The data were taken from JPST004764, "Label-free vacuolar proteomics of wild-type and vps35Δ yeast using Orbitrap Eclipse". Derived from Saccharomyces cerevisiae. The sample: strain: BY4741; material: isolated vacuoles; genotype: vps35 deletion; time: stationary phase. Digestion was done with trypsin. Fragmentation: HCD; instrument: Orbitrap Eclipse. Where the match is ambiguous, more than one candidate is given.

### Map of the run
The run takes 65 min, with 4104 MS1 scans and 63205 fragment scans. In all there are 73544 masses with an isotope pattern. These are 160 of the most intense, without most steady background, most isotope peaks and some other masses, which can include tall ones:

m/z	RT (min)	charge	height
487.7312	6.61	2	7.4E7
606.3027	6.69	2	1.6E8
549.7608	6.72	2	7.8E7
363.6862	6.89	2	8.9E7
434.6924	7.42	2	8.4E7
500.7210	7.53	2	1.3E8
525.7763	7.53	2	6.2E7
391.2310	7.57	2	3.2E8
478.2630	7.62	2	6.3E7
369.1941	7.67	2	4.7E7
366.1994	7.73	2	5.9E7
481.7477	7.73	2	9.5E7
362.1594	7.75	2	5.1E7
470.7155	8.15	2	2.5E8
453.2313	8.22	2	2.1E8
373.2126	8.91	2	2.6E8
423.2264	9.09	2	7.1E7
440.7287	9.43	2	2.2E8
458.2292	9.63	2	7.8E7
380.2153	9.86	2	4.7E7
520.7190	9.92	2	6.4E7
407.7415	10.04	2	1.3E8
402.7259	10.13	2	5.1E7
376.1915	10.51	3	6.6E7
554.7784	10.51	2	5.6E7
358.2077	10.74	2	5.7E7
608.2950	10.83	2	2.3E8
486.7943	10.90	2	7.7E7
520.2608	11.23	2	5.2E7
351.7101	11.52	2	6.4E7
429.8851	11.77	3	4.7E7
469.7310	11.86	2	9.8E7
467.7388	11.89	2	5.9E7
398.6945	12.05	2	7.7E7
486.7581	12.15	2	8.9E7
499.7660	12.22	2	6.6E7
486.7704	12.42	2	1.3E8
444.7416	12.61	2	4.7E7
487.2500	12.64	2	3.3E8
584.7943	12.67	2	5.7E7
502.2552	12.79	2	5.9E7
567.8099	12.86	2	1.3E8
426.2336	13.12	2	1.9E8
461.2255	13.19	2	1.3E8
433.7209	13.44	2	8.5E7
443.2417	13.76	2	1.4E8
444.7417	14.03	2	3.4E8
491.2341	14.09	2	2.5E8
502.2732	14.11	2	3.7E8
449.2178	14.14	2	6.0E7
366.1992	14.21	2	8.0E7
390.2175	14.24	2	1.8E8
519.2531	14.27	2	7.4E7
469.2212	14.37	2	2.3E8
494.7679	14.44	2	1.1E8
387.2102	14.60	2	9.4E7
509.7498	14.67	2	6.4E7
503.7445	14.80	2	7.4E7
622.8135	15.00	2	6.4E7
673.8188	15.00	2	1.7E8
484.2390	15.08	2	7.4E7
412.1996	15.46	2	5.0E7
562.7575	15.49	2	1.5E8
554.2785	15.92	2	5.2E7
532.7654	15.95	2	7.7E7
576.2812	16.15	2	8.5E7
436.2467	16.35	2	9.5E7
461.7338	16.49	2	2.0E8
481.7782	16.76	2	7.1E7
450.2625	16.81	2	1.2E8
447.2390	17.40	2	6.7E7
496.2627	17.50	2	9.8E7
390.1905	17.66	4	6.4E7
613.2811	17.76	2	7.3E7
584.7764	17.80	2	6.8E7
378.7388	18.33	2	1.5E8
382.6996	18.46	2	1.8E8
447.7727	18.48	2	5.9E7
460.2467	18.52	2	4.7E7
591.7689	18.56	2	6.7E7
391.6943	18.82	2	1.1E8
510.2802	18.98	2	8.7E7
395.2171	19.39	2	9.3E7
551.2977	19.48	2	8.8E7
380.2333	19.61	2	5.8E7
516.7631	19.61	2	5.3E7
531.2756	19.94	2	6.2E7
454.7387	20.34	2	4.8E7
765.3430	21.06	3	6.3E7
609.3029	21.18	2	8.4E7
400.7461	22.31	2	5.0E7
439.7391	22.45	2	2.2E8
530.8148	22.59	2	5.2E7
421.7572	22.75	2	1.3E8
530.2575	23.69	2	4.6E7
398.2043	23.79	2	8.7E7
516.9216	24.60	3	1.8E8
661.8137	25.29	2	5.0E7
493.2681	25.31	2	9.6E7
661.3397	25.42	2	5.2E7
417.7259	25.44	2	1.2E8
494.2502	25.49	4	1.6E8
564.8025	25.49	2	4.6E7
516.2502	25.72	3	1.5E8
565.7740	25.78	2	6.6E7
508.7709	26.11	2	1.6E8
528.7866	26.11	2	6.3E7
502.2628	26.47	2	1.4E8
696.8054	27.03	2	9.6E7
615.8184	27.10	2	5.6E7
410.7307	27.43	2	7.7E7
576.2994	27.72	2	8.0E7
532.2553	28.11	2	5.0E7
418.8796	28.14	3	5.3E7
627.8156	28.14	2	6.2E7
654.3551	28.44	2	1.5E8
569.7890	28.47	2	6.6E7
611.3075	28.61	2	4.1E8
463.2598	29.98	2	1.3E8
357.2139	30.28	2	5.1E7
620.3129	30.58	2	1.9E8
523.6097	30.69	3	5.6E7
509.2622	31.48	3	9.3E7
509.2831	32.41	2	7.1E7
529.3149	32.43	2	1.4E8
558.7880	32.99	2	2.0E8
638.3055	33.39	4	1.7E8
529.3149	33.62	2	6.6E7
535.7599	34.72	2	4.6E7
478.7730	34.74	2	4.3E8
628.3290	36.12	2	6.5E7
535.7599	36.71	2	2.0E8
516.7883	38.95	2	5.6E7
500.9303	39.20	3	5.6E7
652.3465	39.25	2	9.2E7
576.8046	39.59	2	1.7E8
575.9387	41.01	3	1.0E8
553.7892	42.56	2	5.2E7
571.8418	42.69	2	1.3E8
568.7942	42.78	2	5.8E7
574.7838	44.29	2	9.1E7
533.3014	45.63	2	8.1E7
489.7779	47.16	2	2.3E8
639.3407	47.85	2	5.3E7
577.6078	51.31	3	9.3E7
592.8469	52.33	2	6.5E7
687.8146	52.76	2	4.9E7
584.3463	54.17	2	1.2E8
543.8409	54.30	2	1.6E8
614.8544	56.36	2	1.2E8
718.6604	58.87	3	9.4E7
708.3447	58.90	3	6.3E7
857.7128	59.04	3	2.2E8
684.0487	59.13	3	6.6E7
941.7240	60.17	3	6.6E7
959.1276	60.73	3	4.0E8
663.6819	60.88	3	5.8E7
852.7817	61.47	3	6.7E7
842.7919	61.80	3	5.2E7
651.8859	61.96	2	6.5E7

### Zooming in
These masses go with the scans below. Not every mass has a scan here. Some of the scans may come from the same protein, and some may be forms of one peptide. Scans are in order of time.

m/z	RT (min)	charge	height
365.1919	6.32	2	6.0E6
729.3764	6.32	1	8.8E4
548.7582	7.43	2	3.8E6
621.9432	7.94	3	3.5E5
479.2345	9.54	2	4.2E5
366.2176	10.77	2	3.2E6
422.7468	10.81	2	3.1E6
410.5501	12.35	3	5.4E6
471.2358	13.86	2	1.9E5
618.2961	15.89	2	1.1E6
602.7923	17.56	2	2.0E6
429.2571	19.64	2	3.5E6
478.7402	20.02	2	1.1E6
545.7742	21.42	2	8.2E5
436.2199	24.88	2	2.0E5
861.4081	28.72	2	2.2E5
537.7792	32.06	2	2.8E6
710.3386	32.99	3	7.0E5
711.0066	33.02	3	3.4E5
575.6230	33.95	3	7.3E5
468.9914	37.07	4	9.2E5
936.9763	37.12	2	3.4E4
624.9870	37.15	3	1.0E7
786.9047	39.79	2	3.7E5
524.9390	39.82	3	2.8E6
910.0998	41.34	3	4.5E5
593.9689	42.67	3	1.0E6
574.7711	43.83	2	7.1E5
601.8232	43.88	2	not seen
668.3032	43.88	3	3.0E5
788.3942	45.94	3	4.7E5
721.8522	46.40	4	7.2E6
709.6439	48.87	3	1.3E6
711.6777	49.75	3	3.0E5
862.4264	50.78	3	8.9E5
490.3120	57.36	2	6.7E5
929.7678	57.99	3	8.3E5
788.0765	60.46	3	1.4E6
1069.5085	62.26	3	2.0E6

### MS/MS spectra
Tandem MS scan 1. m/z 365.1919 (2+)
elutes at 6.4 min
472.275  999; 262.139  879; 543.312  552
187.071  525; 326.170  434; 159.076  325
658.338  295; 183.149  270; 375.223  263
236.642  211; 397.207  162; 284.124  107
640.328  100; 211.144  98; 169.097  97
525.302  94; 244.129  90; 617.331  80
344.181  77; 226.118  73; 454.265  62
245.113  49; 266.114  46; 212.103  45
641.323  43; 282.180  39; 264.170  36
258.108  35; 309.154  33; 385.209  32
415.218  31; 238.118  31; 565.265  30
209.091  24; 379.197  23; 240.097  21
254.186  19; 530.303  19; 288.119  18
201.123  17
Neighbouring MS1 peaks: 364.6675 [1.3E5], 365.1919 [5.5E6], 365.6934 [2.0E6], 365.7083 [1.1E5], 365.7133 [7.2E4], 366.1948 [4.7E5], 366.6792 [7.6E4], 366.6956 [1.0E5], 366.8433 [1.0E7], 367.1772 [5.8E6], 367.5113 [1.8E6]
Ions assigned: {"262.139": "y2 +DK", "375.223": "y3 +I", "472.275": "y4 +P", "236.642": "y4^2+", "543.312": "y5 +A", "658.338": "y6 +D", "187.071": "b2 +AD", "258.108": "b3 +A", "244.129": "y2-H2O", "245.113": "y2-NH3", "454.265": "y4-H2O", "525.302": "y5-H2O", "640.328": "y6-H2O", "240.097": "b3-H2O", "565.265": "b6-H2O", "159.076": "a2", "169.097": "int. AP", "183.149": "int. PI-CO", "211.144": "int. PI", "282.180": "int. API", "284.124": "int. DAP", "326.170": "int. PID", "397.207": "int. DAPI"}
Assignment: ADAPIDK
Confidence: very strong, 99%

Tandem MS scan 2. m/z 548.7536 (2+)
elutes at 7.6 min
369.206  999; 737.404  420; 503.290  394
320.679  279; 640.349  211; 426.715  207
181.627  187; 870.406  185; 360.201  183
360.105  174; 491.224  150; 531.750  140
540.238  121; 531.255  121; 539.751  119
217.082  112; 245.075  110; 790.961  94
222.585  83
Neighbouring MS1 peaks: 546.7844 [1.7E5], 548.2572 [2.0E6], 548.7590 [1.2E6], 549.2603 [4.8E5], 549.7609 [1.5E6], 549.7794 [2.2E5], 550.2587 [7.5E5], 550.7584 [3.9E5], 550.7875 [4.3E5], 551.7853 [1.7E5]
Ions assigned: {"503.290": "y4", "640.349": "y5 +H", "320.679": "y5^2+", "737.404": "y6 +P", "369.206": "y6^2+", "426.715": "y7^2+ +D", "245.075": "b2 +DE", "360.105": "b3 +D", "360.201": "y6-H2O^2+", "217.082": "a2", "539.751": "prec-H2O^2+", "540.238": "prec-NH3^2+"}
Assignment: DEDPHSQIR
Confidence: very strong, 99%

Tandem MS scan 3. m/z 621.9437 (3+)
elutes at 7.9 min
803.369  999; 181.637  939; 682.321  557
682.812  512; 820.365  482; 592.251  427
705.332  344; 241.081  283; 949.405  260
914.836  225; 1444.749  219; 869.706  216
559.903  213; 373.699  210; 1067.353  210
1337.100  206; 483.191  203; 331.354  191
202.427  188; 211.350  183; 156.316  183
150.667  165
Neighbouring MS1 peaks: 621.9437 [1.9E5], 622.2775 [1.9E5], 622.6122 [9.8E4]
Ions assigned: {"592.251": "y5", "705.332": "y6 +L", "820.365": "y7 +D", "949.405": "y8 +E", "682.321": "y12^2+", "803.369": "y15^2+ +GGQ", "241.081": "b2-H2O", "483.191": "b5-H2O"}
Assignment: EEGGQGTKQEDLDENSK
Confidence: strong, 90%

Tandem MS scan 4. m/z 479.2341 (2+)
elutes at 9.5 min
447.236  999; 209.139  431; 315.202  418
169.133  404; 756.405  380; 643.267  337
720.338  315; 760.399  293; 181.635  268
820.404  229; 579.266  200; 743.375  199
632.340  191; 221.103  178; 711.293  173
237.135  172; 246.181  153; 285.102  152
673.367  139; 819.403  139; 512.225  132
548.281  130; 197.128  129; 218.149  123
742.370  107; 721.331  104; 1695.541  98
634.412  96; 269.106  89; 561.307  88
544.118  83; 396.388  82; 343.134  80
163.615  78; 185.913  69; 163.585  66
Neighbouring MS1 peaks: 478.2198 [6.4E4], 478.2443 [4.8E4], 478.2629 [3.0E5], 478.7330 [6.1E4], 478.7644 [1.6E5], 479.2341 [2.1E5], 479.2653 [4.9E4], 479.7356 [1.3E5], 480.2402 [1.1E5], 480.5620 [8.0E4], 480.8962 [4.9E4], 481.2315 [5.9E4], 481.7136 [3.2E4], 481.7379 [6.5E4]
Ions assigned: {"218.149": "y2 +AK", "315.202": "y3 +P", "673.367": "y6 +LNM", "820.404": "y7 +M[Oxidation]", "285.102": "b2 +HM[Oxidation]", "512.225": "b4 +LN", "643.267": "b5 +M", "756.405": "y7-CH4SO", "221.103": "b2-CH4SO", "579.266": "b5-CH4SO", "447.236": "prec-CH4SO^2+"}
Assignment: HM[Oxidation]LNMPAK
Confidence: very strong, 99%

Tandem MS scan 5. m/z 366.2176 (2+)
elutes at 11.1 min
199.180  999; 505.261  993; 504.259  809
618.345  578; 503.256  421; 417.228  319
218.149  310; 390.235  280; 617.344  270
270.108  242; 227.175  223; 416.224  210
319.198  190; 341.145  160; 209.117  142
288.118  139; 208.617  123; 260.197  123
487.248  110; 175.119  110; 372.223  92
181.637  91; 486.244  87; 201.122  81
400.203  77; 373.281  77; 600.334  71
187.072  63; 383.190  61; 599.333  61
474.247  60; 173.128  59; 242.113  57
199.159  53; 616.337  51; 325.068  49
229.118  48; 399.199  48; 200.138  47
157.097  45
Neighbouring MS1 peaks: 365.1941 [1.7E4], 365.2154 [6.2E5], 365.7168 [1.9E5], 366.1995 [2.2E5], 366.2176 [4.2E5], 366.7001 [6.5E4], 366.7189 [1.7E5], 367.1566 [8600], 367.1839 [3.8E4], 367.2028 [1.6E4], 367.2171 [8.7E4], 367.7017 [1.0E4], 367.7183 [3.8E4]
Ions assigned: {"218.149": "y2 +AK", "319.198": "y3 +T", "390.235": "y4 +A", "505.261": "y5 +D", "618.345": "y6 +L", "227.175": "b2 +LL", "200.138": "y2-H2O", "201.122": "y2-NH3", "372.223": "y4-H2O", "487.248": "y5-H2O", "600.334": "y6-H2O", "199.180": "a2", "187.072": "int. DA", "229.118": "int. LD", "270.108": "int. DAT-H2O", "288.118": "int. DAT"}
Assignment: LLDATAK
Confidence: very strong, 99%

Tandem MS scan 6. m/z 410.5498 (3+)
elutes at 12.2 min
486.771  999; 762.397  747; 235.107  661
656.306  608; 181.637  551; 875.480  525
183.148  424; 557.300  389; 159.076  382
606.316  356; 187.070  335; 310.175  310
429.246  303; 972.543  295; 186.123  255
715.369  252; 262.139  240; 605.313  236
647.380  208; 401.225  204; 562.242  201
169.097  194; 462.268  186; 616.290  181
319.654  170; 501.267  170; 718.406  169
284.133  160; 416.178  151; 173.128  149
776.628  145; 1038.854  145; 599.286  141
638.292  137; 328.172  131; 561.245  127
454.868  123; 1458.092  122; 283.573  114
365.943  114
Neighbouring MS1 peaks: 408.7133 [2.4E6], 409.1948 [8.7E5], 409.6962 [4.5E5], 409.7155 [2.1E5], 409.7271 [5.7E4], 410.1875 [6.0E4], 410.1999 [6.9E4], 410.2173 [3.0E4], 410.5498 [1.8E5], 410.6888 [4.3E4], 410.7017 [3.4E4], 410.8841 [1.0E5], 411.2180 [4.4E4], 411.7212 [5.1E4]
Against scan 1, the neutral mass is about 500.26 Da heavier. Recurring here: scan 1's b2 and y2. Moved by the same mass, divided by the ion's charge: that scan's y3 to 875.480 (y7 here), y4 to 972.543 (y8 here), y4^2+ to 486.771 (y8^2+ here).
Ions assigned: {"262.139": "y2 +DK", "762.397": "y6", "875.480": "y7 +I", "972.543": "y8 +P", "486.771": "y8^2+", "187.070": "b2 +AD", "159.076": "a2", "501.267": "int. IDK[Carbamidomethyl]S"}
Assignment: ADAPIDK[Carbamidomethyl]SIDK
Confidence: weak, 60%

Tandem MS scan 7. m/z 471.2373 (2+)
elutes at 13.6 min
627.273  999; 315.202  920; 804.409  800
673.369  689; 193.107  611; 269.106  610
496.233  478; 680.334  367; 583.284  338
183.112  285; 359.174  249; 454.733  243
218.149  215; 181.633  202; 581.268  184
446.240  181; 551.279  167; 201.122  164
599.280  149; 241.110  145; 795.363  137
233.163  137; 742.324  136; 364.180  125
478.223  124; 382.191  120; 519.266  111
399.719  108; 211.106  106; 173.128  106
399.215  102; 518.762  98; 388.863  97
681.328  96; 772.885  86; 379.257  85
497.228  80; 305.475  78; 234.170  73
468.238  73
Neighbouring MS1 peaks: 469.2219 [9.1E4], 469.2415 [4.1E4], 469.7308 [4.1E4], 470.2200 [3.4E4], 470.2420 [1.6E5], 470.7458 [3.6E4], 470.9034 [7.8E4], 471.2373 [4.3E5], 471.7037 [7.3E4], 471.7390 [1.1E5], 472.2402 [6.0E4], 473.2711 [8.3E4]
Relative to scan 4, this peptide measures about 15.99 Da lighter. Recurring here: that scan's y2, y3 and y6. Moved by the same mass: scan 4's b2 to 269.106, b4 to 496.233, b5 to 627.273, y7 to 804.409.
Ions assigned: {"218.149": "y2 +AK", "315.202": "y3 +P", "446.240": "y4 +M", "673.369": "y6 +LN", "804.409": "y7 +M", "269.106": "b2 +HM", "382.191": "b3 +L", "496.233": "b4 +N", "627.273": "b5 +M", "795.363": "b7 +PA", "201.122": "y2-NH3", "364.180": "b3-H2O", "478.223": "b4-H2O", "241.110": "a2", "468.238": "a4", "599.280": "a5", "359.174": "int. MLN"}
Assignment: HMLNMPAK
Confidence: very strong, 99%

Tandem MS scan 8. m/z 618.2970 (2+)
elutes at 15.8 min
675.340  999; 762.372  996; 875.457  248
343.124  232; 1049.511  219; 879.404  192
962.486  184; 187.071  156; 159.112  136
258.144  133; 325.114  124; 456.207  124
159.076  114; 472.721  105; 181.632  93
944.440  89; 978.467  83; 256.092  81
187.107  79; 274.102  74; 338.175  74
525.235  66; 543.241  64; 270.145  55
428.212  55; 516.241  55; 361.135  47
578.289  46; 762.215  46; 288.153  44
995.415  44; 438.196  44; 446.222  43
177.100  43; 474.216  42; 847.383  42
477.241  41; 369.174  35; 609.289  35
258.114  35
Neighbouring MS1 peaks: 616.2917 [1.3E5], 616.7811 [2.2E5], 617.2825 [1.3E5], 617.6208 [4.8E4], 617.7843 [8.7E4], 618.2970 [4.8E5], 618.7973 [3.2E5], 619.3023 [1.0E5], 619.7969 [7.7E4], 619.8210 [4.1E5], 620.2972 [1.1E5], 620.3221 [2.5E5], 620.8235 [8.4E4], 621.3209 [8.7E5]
Ions assigned: {"477.241": "y5", "578.289": "y6 +T", "675.340": "y7 +P", "338.175": "y7^2+", "762.372": "y8 +S", "875.457": "y9 +L", "962.486": "y10 +S", "1049.511": "y11 +S", "187.071": "b2 +DA", "274.102": "b3 +S", "361.135": "b4 +S", "474.216": "b5 +L", "256.092": "b3-H2O", "343.124": "b4-H2O", "456.207": "b5-H2O", "543.241": "b6-H2O", "159.076": "a2", "446.222": "a5", "609.289": "prec-H2O^2+", "270.145": "int. SSL-H2O", "288.153": "int. SSL"}
Assignment: DASSLSPTSAGSR
Confidence: very strong, 99%

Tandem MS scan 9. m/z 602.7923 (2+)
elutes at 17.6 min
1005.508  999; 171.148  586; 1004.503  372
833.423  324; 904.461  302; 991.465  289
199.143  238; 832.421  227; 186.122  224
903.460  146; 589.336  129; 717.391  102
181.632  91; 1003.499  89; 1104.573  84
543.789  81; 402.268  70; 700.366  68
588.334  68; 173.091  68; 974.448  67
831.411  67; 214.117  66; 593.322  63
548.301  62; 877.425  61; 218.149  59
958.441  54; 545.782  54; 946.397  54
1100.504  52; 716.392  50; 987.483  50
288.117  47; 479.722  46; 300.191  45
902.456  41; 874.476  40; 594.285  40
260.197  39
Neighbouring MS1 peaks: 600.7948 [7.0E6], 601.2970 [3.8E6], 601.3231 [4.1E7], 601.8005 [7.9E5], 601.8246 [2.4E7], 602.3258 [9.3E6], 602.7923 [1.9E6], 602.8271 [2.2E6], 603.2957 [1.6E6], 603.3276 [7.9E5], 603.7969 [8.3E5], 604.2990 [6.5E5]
Ions assigned: {"260.197": "y2 +LK", "548.301": "y5 +SSN", "877.425": "y8 +DDV", "991.465": "y9 +N", "214.117": "b2 +NV", "974.448": "y9-NH3", "186.122": "a2", "594.285": "prec-NH3^2+"}
Assignment: NVNDDVSSNLK
Confidence: strong, 90%

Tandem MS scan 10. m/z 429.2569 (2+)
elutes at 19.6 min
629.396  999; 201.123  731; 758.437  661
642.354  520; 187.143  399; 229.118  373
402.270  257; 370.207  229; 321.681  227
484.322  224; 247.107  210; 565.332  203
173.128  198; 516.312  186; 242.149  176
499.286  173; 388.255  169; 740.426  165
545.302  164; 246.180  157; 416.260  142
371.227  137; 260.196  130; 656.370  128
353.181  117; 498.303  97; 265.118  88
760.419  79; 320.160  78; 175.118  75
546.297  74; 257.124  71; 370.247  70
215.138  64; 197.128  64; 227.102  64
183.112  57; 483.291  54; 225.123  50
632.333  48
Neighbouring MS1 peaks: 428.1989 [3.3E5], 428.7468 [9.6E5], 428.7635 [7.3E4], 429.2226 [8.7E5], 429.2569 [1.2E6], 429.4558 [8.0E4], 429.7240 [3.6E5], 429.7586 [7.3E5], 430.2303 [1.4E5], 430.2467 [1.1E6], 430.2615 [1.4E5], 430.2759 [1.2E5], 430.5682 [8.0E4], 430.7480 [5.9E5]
Ions assigned: {"260.196": "y2 +LK", "388.255": "y3 +Q", "516.312": "y4 +Q", "629.396": "y5 +L", "758.437": "y6 +E", "229.118": "b2 +VE", "371.227": "y3-NH3", "498.303": "y4-H2O", "499.286": "y4-NH3", "740.426": "y6-H2O", "201.123": "a2", "242.149": "int. LQ", "257.124": "int. QQ", "370.207": "int. LQQ", "483.291": "int. LQQL"}
Assignment: VELQQLK
Confidence: very strong, 99%

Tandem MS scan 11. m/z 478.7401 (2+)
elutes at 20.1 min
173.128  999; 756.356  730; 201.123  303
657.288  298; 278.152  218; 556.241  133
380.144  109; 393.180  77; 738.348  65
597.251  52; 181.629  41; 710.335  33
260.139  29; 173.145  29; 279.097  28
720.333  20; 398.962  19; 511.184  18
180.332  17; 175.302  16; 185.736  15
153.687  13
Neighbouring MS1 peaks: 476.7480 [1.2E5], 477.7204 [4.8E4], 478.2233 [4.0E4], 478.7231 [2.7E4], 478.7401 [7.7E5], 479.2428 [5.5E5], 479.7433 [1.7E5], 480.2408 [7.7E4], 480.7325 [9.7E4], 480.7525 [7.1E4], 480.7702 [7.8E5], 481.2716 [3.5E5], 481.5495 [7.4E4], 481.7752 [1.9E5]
Ions assigned: {"278.152": "y2 +MK", "393.180": "y3 +D", "556.241": "y4 +Y", "657.288": "y5 +T", "756.356": "y6 +V", "201.123": "b2 +TV", "260.139": "y2-H2O", "738.348": "y6-H2O", "173.128": "a2", "279.097": "int. YD", "380.144": "int. TYD", "511.184": "int. TYDM"}
Assignment: TVVTYDMK
Confidence: very strong, 99%

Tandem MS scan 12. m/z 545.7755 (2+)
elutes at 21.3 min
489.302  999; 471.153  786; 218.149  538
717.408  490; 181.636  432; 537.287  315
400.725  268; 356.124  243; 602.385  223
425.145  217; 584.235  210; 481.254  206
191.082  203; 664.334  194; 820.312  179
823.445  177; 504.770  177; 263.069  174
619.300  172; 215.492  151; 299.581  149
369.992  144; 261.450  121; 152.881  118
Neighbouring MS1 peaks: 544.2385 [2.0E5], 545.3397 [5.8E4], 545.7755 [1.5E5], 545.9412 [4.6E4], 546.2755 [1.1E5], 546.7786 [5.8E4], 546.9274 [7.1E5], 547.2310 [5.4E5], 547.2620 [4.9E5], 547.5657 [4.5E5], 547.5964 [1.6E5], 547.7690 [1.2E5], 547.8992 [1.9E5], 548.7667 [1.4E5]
Ions assigned: {"218.149": "y2 +AK", "489.302": "y5 +GTI", "602.385": "y6 +L", "717.408": "y7 +D", "481.254": "y9^2+ +PM[Oxidation]", "356.124": "b3-H2O", "471.153": "b4-H2O", "584.235": "b5-H2O", "263.069": "int. M[Oxidation]D"}
Assignment: EPM[Oxidation]DLGTIAK
Confidence: very strong, 99%

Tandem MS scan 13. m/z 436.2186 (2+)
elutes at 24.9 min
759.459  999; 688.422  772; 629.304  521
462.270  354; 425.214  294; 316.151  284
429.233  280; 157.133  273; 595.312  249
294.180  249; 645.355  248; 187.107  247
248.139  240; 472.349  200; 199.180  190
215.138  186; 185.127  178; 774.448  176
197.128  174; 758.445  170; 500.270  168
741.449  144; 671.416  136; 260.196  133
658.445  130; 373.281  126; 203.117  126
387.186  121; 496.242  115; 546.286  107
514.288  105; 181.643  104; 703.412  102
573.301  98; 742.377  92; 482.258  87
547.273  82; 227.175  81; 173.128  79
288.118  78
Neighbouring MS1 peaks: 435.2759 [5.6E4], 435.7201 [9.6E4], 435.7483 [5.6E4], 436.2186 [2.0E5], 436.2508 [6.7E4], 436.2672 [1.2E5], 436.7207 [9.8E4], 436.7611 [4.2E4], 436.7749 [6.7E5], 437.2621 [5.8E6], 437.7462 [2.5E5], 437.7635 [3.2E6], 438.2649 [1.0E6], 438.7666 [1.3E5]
Ions assigned: {"425.214": "y3 +YSR", "629.304": "y5 +GF", "742.377": "y6 +I", "215.138": "a2"}
Assignment: EIGFYSR
Confidence: strong, 90%

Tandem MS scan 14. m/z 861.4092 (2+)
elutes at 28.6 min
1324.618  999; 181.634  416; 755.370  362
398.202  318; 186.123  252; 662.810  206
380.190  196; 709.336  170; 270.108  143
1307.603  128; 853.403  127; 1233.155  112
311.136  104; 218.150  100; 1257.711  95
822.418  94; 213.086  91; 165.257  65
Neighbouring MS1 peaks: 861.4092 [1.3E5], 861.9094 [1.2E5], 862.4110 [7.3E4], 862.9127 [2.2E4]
Ions assigned: {"218.150": "y2 +AK", "1324.618": "y12", "662.810": "y12^2+", "755.370": "y14^2+ +GK", "213.086": "b2 +PD", "270.108": "b3 +G", "398.202": "b4 +K", "1307.603": "y12-NH3", "380.190": "b4-H2O", "186.123": "int. GK"}
Assignment: PDGKPENQFAFSGEAK
Confidence: strong, 85%

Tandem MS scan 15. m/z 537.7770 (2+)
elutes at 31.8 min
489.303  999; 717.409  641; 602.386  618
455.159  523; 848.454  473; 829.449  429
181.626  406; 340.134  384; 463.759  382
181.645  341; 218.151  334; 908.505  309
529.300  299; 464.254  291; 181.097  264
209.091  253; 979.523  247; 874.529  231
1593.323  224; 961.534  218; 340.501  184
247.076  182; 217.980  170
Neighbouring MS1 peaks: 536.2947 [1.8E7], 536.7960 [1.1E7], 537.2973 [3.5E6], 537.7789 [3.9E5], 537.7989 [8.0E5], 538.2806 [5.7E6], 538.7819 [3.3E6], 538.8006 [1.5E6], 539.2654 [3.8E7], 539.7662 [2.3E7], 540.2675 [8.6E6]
Compared with scan 12, this peptide measures about 16.00 Da lighter. Recurring here: scan 12's y2, y5, y6 and y7.
Ions assigned: {"218.151": "y2 +AK", "489.303": "y5 +GTI", "602.386": "y6 +L", "717.409": "y7 +D", "848.454": "y8 +M", "464.254": "y9-H2O^2+", "209.091": "b2-H2O", "340.134": "b3-H2O", "455.159": "b4-H2O", "247.076": "int. MD"}
Assignment: EPMDLGTIAK
Confidence: very strong, 99%

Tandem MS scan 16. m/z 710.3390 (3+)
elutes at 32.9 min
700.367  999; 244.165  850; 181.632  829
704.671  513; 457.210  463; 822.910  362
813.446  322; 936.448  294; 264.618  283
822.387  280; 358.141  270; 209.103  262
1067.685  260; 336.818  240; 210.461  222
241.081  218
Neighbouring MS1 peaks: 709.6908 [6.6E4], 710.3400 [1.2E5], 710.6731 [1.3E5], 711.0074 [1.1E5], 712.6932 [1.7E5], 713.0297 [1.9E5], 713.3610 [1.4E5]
Ions assigned: {"244.165": "y2 +PK", "700.367": "y6", "813.446": "y7 +L", "822.387": "y14^2+", "936.448": "y16^2+ +DL", "241.081": "b2-NH3", "704.671": "prec-NH3^3+", "358.141": "int. PME", "457.210": "int. PMEV"}
Assignment: QEDLDENSKQELPMEVPK
Confidence: strong, 90%

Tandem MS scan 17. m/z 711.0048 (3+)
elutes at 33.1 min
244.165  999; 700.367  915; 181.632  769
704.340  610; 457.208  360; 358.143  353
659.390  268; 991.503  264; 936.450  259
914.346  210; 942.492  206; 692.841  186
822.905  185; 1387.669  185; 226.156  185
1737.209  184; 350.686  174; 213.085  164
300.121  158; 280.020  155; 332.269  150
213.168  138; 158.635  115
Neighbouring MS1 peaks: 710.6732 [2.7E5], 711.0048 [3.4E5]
Ions assigned: {"244.165": "y2 +PK", "700.367": "y6", "350.686": "y6^2+", "942.492": "y8 +EL", "936.450": "y16^2+", "226.156": "y2-H2O", "704.340": "prec-H2O^3+", "358.143": "int. PME", "457.208": "int. PMEV"}
Assignment: QEDLDENSKQELPMEVPK as its M+2 isotope
Confidence: weak, 55%

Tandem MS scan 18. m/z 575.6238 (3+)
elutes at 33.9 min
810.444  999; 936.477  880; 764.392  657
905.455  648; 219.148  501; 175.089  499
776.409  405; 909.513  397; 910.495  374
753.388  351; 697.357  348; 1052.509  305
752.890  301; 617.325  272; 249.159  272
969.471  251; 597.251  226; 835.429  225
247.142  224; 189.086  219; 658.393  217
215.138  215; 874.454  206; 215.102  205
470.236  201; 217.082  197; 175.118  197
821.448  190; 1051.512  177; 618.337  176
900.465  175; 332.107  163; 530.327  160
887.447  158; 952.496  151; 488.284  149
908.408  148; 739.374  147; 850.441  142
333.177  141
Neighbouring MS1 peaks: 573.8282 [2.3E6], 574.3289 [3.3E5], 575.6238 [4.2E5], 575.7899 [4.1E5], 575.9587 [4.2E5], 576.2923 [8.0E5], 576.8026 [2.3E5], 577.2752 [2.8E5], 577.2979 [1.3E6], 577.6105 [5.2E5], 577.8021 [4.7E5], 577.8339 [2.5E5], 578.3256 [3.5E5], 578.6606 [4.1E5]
Ions assigned: {"333.177": "y3 +GEK", "470.236": "y4 +H", "697.357": "y6 +NL", "810.444": "y7 +L", "909.513": "y8 +V", "752.890": "y13-H2O^2+", "753.388": "y13-NH3^2+", "175.089": "a2"}
Assignment: AMQEENLVLNLHGEK
Confidence: strong, 90%

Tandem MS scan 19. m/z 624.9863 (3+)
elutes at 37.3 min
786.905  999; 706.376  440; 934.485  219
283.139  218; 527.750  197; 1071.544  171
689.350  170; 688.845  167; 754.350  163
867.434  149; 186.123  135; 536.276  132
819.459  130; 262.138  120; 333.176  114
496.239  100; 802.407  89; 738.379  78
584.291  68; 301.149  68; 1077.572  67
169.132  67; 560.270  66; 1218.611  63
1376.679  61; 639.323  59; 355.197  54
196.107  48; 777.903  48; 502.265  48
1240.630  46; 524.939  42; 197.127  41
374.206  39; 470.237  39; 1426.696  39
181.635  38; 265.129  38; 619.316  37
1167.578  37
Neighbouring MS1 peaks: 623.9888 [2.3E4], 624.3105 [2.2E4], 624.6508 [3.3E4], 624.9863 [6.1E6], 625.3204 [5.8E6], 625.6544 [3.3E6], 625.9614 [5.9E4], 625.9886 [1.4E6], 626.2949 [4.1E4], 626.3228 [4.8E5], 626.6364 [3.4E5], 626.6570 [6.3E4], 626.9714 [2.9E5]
Ions assigned: {"262.138": "y2 +DK", "333.176": "y3 +A", "496.239": "y4 +Y", "706.376": "y6 +PL", "819.459": "y7 +I", "934.485": "y8 +D", "1071.544": "y9 +H", "536.276": "y9^2+", "1218.611": "y10 +F", "1376.679": "y12 +SA", "688.845": "y12^2+", "738.379": "y13^2+ +V", "786.905": "y14^2+ +P", "524.939": "y14^3+", "301.149": "b3 +DGK", "802.407": "b8", "470.237": "b9^2+ +H", "527.750": "b10^2+ +D", "1167.578": "b11 +I", "584.291": "b11^2+", "777.903": "y14-H2O^2+", "283.139": "b3-H2O", "619.316": "prec-NH3^3+", "169.132": "int. PV-CO", "186.123": "int. GK", "197.127": "int. PV", "355.197": "int. PVSA", "374.206": "int. PLY", "502.265": "int. PVSAF", "560.270": "int. PLYAD", "639.323": "int. PVSAFH", "689.350": "y12^2+ 13C"}
Assignment: DGKPVSAFHDIPLYADK
Confidence: very strong, 99%

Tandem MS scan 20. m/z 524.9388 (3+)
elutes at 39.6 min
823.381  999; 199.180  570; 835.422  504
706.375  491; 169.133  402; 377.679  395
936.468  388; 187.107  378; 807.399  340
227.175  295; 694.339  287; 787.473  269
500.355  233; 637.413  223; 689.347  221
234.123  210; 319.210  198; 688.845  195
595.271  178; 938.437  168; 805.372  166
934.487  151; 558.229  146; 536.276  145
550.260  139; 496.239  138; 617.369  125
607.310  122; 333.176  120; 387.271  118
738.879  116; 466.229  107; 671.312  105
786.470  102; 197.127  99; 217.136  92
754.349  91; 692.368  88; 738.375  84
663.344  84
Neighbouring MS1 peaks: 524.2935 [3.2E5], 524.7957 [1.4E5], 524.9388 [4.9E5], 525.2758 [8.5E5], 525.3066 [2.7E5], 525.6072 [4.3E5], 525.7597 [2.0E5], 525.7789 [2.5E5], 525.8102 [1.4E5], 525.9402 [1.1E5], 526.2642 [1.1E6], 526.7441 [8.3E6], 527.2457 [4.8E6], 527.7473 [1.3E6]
Compared with scan 19, the neutral mass is about 300.14 Da lighter. Recurring here: that scan's y3, y4, y6, y8, y9^2+, y12^2+ and y13^2+. Shifted by that mass, divided by the ion's charge: scan 19's b10^2+ to 377.679 (b7^2+ here).
Ions assigned: {"333.176": "y3 +ADK", "496.239": "y4 +Y", "706.375": "y6 +PL", "934.487": "y8 +DI", "536.276": "y9^2+ +H", "688.845": "y12^2+ +SAF", "738.375": "y13^2+ +V", "197.127": "b2 +PV", "754.349": "b7", "377.679": "b7^2+", "689.347": "y6-NH3", "169.133": "a2", "738.879": "y13^2+ 13C"}
Assignment: PVSAFHDIPLYADK
Confidence: very strong, 99%

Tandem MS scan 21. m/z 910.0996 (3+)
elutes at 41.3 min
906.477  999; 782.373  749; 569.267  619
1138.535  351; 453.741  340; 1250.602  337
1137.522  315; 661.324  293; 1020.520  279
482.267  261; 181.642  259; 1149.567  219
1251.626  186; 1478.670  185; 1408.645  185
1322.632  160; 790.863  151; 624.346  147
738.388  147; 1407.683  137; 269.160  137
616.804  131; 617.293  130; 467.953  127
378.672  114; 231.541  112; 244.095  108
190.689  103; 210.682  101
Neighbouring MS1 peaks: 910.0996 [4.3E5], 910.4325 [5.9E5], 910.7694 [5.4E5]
Ions assigned: {"269.160": "y2 +HL", "624.346": "y5 +NQL", "738.388": "y6 +N", "906.477": "y8 +PA", "453.741": "y8^2+", "1020.520": "y9 +N", "1149.567": "y10 +E", "1478.670": "y13 +AEE", "482.267": "b4", "782.373": "b7 +QGD", "1137.522": "b11", "569.267": "b11^2+", "1250.602": "b12 +L", "661.324": "b13^2+ +A", "616.804": "b12-H2O^2+", "617.293": "b12-NH3^2+", "1138.535": "b11 13C"}
Assignment: RPIDQGDPSNGLAEEENPANNQLHL
Confidence: strong, 90%

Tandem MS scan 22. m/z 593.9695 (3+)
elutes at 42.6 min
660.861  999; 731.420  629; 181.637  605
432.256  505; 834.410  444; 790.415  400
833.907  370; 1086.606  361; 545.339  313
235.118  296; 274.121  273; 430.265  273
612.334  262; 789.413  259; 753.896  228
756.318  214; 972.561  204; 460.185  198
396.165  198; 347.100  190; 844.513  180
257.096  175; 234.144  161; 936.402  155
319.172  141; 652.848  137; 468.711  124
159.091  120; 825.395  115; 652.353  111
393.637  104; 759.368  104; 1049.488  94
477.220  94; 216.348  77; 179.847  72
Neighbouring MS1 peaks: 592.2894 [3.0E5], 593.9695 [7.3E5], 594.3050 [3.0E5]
Ions assigned: {"319.172": "y3 +SGR", "432.256": "y4 +I", "545.339": "y5 +I", "731.420": "y6 +W", "844.513": "y7 +I", "972.561": "y8 +Q", "1086.606": "y9 +N", "612.334": "y10^2+ +H", "660.861": "y11^2+ +P", "753.896": "y13^2+ +AD", "833.907": "y14^2+ +C[Carbamidomethyl]", "274.121": "b2 +LC[Carbamidomethyl]", "460.185": "b4 +AD", "936.402": "b8", "468.711": "b8^2+", "1049.488": "b9 +I", "652.353": "y11-NH3^2+", "825.395": "y14-NH3^2+", "396.165": "b7-NH3^2+", "235.118": "int. PH", "347.100": "int. C[Carbamidomethyl]AD", "477.220": "int. PHNQ", "159.091": "immonium W", "834.410": "y14^2+ 13C"}
Assignment: LC[Carbamidomethyl]ADPHNQIWIISGR
Confidence: very strong, 99%

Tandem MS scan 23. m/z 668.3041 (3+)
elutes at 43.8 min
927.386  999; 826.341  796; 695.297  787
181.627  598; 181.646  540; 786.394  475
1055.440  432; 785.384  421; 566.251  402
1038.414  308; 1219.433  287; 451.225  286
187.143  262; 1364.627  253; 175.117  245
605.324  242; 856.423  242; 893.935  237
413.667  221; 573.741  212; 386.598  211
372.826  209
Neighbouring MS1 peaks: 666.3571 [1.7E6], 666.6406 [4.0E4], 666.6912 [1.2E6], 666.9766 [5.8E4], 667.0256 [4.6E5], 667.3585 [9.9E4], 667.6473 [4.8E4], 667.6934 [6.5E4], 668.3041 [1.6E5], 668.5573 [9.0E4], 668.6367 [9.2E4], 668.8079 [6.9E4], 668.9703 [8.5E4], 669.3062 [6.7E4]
Ions assigned: {"175.117": "y1 +R", "451.225": "y3 +FE", "566.251": "y4 +D", "695.297": "y5 +E", "826.341": "y6 +M", "413.667": "y6^2+", "927.386": "y7 +T", "1055.440": "y8 +Q", "785.384": "b6", "1038.414": "y8-NH3"}
Assignment: KLNDWQYQTMEDFER
Confidence: very strong, 99%

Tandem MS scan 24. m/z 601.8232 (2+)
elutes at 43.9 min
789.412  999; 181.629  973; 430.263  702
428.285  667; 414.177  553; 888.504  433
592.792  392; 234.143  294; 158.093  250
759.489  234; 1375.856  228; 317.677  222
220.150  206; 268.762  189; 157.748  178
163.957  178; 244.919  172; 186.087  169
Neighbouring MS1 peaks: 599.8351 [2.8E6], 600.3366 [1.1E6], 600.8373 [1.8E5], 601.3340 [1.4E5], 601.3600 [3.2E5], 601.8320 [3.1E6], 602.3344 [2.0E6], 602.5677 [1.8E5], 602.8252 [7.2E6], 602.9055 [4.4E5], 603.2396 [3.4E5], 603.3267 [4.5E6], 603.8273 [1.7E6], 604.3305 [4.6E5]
Ions assigned: {"428.285": "y4", "759.489": "y7 +AFL", "888.504": "y8 +E", "186.087": "b2 +NA", "158.093": "a2"}
Assignment: NAEEAFLPALK
Confidence: strong, 90%

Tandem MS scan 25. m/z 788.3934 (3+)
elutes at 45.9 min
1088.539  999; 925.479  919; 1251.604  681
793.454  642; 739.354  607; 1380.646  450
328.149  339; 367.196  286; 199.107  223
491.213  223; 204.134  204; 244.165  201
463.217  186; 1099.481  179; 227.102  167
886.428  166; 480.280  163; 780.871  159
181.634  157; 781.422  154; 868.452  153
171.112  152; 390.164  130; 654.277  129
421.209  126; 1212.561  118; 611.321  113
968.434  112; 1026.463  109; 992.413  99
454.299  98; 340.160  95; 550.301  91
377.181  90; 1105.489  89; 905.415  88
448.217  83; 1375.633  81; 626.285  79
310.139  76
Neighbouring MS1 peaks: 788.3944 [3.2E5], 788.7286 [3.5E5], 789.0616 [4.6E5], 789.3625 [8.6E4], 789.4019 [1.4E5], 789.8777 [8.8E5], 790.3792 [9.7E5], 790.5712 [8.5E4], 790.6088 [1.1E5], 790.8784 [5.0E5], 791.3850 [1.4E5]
Ions assigned: {"244.165": "y2 +PK", "454.299": "y4 +PI", "793.454": "y7 +PQN", "227.102": "b2 +EP", "886.428": "b9", "377.181": "b4-H2O", "448.217": "b5-H2O", "199.107": "a2"}
Assignment: EPAPAPPPEPDMNNLPQNPIPK
Confidence: weak, 60%

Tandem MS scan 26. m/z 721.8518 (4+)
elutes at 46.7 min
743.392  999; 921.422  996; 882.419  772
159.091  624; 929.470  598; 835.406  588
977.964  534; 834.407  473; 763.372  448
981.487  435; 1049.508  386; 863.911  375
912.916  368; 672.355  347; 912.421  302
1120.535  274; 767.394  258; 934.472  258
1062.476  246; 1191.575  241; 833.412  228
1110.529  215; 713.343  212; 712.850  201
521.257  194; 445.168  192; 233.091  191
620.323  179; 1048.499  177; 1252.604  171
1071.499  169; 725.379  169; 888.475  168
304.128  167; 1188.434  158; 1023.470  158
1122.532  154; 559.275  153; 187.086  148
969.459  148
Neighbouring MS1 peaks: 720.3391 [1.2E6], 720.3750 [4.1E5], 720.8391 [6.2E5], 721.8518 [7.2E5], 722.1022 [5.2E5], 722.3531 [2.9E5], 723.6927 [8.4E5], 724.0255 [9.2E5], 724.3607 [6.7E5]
Ions assigned: no ion series assigned
Assignment: no confident match

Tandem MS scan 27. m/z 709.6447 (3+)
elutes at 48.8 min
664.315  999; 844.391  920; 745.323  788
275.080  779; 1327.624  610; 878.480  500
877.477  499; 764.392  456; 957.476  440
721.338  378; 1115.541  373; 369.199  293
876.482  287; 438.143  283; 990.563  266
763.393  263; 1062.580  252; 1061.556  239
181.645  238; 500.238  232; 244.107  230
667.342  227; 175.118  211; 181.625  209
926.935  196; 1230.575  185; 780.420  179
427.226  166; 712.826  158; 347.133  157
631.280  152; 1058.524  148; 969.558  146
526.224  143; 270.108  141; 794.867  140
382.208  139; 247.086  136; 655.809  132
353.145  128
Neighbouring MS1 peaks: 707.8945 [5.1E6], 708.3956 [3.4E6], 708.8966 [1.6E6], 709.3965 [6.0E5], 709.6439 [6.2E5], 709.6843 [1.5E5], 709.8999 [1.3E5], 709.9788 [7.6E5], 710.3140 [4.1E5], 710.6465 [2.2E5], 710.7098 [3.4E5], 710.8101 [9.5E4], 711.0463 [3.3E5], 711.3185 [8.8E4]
Ions assigned: {"175.118": "y1 +R", "369.199": "y3 +GH", "500.238": "y4 +M", "631.280": "y5 +M", "745.323": "y6 +N", "844.391": "y7 +V", "957.476": "y8 +I", "1058.524": "y9 +T", "1115.541": "y10 +G", "1230.575": "y11 +D", "1327.624": "y12 +P", "664.315": "y12^2+", "721.338": "y13^2+ +N", "794.867": "y14^2+ +F", "926.935": "y16^2+ +YT", "275.080": "b2 +NC[Carbamidomethyl]", "438.143": "b3 +Y", "655.809": "y12-NH3^2+", "712.826": "y13-NH3^2+", "247.086": "a2", "270.108": "int. PDG"}
Assignment: NC[Carbamidomethyl]YTFNPDGTIVNMMGHR
Confidence: very strong, 99%

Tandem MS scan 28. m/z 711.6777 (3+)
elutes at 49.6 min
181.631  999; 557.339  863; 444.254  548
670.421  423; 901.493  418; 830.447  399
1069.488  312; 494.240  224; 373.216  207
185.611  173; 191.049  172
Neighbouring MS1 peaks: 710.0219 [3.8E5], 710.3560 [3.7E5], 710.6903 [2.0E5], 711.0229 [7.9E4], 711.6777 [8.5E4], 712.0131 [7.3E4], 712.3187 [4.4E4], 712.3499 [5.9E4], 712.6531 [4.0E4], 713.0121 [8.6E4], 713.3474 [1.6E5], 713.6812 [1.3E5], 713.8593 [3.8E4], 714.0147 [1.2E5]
Ions assigned: {"373.216": "y3 +PTR", "444.254": "y4 +A", "557.339": "y5 +L", "670.421": "y6 +I", "830.447": "y7 +C[Carbamidomethyl]", "901.493": "y8 +A"}
Assignment: LWHDQEPYYAC[Carbamidomethyl]ILAPTR
Confidence: strong, 90%

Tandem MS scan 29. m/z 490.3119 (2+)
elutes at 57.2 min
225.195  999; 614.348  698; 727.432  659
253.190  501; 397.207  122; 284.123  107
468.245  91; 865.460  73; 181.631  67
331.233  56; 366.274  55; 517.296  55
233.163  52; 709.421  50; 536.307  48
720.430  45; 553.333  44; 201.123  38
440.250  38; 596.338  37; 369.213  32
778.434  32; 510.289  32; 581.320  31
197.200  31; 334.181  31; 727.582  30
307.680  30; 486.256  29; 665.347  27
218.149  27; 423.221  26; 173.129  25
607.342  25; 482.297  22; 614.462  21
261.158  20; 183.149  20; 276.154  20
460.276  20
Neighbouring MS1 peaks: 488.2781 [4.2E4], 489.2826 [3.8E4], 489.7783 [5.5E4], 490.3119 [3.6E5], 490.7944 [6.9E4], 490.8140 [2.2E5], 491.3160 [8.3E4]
Ions assigned: {"460.276": "b3 +RRF", "607.342": "b4 +F", "720.430": "b5 +I"}
Assignment: RRFFIIK
Confidence: very weak, 35%

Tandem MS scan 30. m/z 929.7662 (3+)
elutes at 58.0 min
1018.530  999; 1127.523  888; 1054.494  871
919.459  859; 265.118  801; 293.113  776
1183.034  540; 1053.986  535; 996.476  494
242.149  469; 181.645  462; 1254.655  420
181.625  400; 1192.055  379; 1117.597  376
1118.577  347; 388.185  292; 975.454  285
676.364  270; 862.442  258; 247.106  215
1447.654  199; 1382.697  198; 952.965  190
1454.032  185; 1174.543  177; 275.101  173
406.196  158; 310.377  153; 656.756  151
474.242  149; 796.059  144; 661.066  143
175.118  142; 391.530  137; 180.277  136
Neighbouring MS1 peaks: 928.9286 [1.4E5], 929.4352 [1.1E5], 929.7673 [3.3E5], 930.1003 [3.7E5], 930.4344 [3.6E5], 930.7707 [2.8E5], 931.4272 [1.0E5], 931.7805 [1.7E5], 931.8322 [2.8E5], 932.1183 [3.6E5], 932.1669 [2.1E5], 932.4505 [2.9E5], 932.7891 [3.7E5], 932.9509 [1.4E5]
Ions assigned: {"175.118": "y1 +R", "676.364": "y6", "862.442": "y7 +W", "919.459": "y8 +G", "1018.530": "y9 +V", "1117.597": "y10 +V", "1254.655": "y11 +H", "952.965": "y16^2+", "996.476": "y17^2+ +S", "1053.986": "y18^2+ +D", "1127.523": "y19^2+ +F", "293.113": "b2 +EY", "406.196": "b3 +L", "1183.034": "y20-NH3^2+", "275.101": "b2-H2O", "388.185": "b3-H2O", "265.118": "a2", "242.149": "int. LQ", "1054.494": "y18^2+ 13C"}
Assignment: EYLQFDSTEYEQHVVGWTGEITR
Confidence: very strong, 99%

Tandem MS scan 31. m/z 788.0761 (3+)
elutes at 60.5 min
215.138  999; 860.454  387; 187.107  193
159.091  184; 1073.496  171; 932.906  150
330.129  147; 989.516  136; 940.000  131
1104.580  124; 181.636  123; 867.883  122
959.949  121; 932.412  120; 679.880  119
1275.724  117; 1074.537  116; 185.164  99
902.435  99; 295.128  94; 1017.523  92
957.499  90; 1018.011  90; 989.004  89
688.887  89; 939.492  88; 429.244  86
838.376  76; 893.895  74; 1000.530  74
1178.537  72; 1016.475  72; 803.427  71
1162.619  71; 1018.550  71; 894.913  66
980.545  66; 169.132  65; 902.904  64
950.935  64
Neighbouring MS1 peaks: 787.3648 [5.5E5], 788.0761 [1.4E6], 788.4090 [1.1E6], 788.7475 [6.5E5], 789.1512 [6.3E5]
Ions assigned: {"215.138": "y2 +PV", "1162.619": "b11", "1275.724": "b12 +L", "688.887": "b13^2+ +T", "860.454": "b16^2+ +IDD", "989.004": "b18^2+ +WA", "1017.523": "b19^2+ +G", "1074.537": "b20^2+ +N", "679.880": "b13-H2O^2+", "159.091": "immonium W"}
Assignment: VAATLTAHHLFLTIDDWAGNPV
Confidence: strong, 90%

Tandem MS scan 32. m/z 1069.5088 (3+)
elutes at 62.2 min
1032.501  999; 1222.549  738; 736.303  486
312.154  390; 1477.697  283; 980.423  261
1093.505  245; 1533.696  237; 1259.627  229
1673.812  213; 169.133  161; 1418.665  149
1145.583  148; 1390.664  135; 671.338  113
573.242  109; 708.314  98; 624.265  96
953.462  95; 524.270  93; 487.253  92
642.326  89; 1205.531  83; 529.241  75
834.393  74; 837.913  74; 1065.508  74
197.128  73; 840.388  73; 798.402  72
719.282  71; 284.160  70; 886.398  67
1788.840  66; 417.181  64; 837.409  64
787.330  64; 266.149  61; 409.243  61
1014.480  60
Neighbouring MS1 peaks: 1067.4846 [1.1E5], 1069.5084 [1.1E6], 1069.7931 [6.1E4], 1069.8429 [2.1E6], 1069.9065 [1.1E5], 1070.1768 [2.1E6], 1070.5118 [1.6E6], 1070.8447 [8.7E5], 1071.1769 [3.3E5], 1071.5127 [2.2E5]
Ions assigned: {"409.243": "y3 +YVK", "524.270": "y4 +D", "671.338": "y5 +F", "834.393": "y6 +Y", "1032.501": "y8 +PT", "1145.583": "y9 +L", "1259.627": "y10 +N", "1390.664": "y11 +M", "1477.697": "y12 +S", "1673.812": "y14 +PV", "837.409": "y14^2+", "1788.840": "y15 +D", "573.242": "b5", "736.303": "b6 +Y", "417.181": "b7^2+ +P", "980.423": "b8 +F", "1093.505": "b9 +L", "1222.549": "b10 +E", "1418.665": "b12 +PV", "1533.696": "b13 +D", "1014.480": "y8-H2O", "719.282": "b6-NH3", "1205.531": "b10-NH3", "1065.508": "a9", "169.133": "int. PV-CO", "197.128": "int. PV", "266.149": "int. PVS-H2O", "284.160": "int. PVS", "312.154": "int. PVD", "487.253": "int. PFLE", "529.241": "int. PVSMN", "624.265": "int. PTYFD", "642.326": "int. PVSMNL", "787.330": "int. PTYFDY", "837.913": "y14^2+ 13C"}
Assignment: HASYNYPFLEPVDPVSMNLPTYFDYVK
Confidence: very strong, 99%

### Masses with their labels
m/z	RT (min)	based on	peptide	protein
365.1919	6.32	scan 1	ADAPIDK	IPP1
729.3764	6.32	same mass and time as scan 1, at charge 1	ADAPIDK	IPP1
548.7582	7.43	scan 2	DEDPHSQIR	RAI1
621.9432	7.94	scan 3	EEGGQGTKQEDLDENSK	BDF1
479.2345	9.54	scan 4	HM[Oxidation]LNMPAK	BDF1
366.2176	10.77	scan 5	LLDATAK	TPS2
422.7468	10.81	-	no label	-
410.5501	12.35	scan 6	ADAPIDK[Carbamidomethyl]SIDK (uncertain)	IPP1, if the peptide is right
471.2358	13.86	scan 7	HMLNMPAK	BDF1
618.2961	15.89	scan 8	DASSLSPTSAGSR	BDF1
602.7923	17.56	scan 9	NVNDDVSSNLK	BDF1
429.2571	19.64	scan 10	VELQQLK	BDF1 (or a close relative)
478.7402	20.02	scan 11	TVVTYDMK	BDF1
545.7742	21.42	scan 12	EPM[Oxidation]DLGTIAK	BDF1
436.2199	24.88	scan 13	EIGFYSR	RAI1
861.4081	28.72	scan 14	PDGKPENQFAFSGEAK	IPP1
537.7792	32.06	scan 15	EPMDLGTIAK	BDF1
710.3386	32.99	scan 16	QEDLDENSKQELPMEVPK	BDF1
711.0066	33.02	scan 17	QEDLDENSKQELPMEVPK as its M+2 isotope (uncertain)	BDF1, if the peptide is right
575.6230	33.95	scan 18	AMQEENLVLNLHGEK	URA4
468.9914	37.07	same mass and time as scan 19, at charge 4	DGKPVSAFHDIPLYADK	IPP1
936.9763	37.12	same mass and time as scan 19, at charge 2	DGKPVSAFHDIPLYADK	IPP1
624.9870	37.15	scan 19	DGKPVSAFHDIPLYADK	IPP1
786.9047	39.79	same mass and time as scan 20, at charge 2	PVSAFHDIPLYADK	IPP1
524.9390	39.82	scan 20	PVSAFHDIPLYADK	IPP1
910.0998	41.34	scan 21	RPIDQGDPSNGLAEEENPANNQLHL	BDF1
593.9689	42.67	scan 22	LC[Carbamidomethyl]ADPHNQIWIISGR	TPS2
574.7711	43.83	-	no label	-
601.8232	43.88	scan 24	NAEEAFLPALK	URA4
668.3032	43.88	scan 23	KLNDWQYQTMEDFER	BDF1
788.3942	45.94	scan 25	EPAPAPPPEPDMNNLPQNPIPK (uncertain)	BDF1, if the peptide is right
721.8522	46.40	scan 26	no label	-
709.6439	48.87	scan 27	NC[Carbamidomethyl]YTFNPDGTIVNMMGHR	BDF1
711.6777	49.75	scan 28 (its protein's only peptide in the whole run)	LWHDQEPYYAC[Carbamidomethyl]ILAPTR	RRP3 (rests on one peptide)
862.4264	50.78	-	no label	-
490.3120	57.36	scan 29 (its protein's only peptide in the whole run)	RRFFIIK (only a guess)	YPR130C, if the peptide is right (rests on one peptide)
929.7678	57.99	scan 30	EYLQFDSTEYEQHVVGWTGEITR	TPS2
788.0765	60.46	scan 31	VAATLTAHHLFLTIDDWAGNPV	URA4
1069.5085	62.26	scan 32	HASYNYPFLEPVDPVSMNLPTYFDYVK	BDF1

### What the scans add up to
- Scans 1, 14, 19 and 20: 4 peptides of Inorganic pyrophosphatase (IPP1, P00817). These scans cover residues 23-39, 196-211 and 269-275 of its 287 residues. Scan 6 may belong here too.
- Scans 2 and 13: 2 peptides of Decapping nuclease RAI1 (RAI1, P53063). These scans cover residues 23-29 and 334-342 of its 387 residues.
- Scans 3, 4, 7, 8, 9, 10, 11, 12, 15, 16, 21, 23, 27 and 32: 12 peptides of Bromodomain-containing factor 1 (BDF1, P35817). These scans cover residues 17-52, 104-129, 250-257, 333-384, 392-409, 473-479, 526-533 and 610-622 of its 686 residues. 1 of the peptides could also come from a close relative. Scans 17 and 25 may belong here too.
- Scans 5, 22 and 30: 3 peptides of Trehalose-phosphatase (TPS2, P31688). These scans cover residues 52-74, 276-282 and 605-619 of its 896 residues.
- Scans 18, 24 and 31: 3 peptides of Dihydroorotase (URA4, P20051). These scans cover residues 126-140, 155-165 and 205-226 of its 364 residues.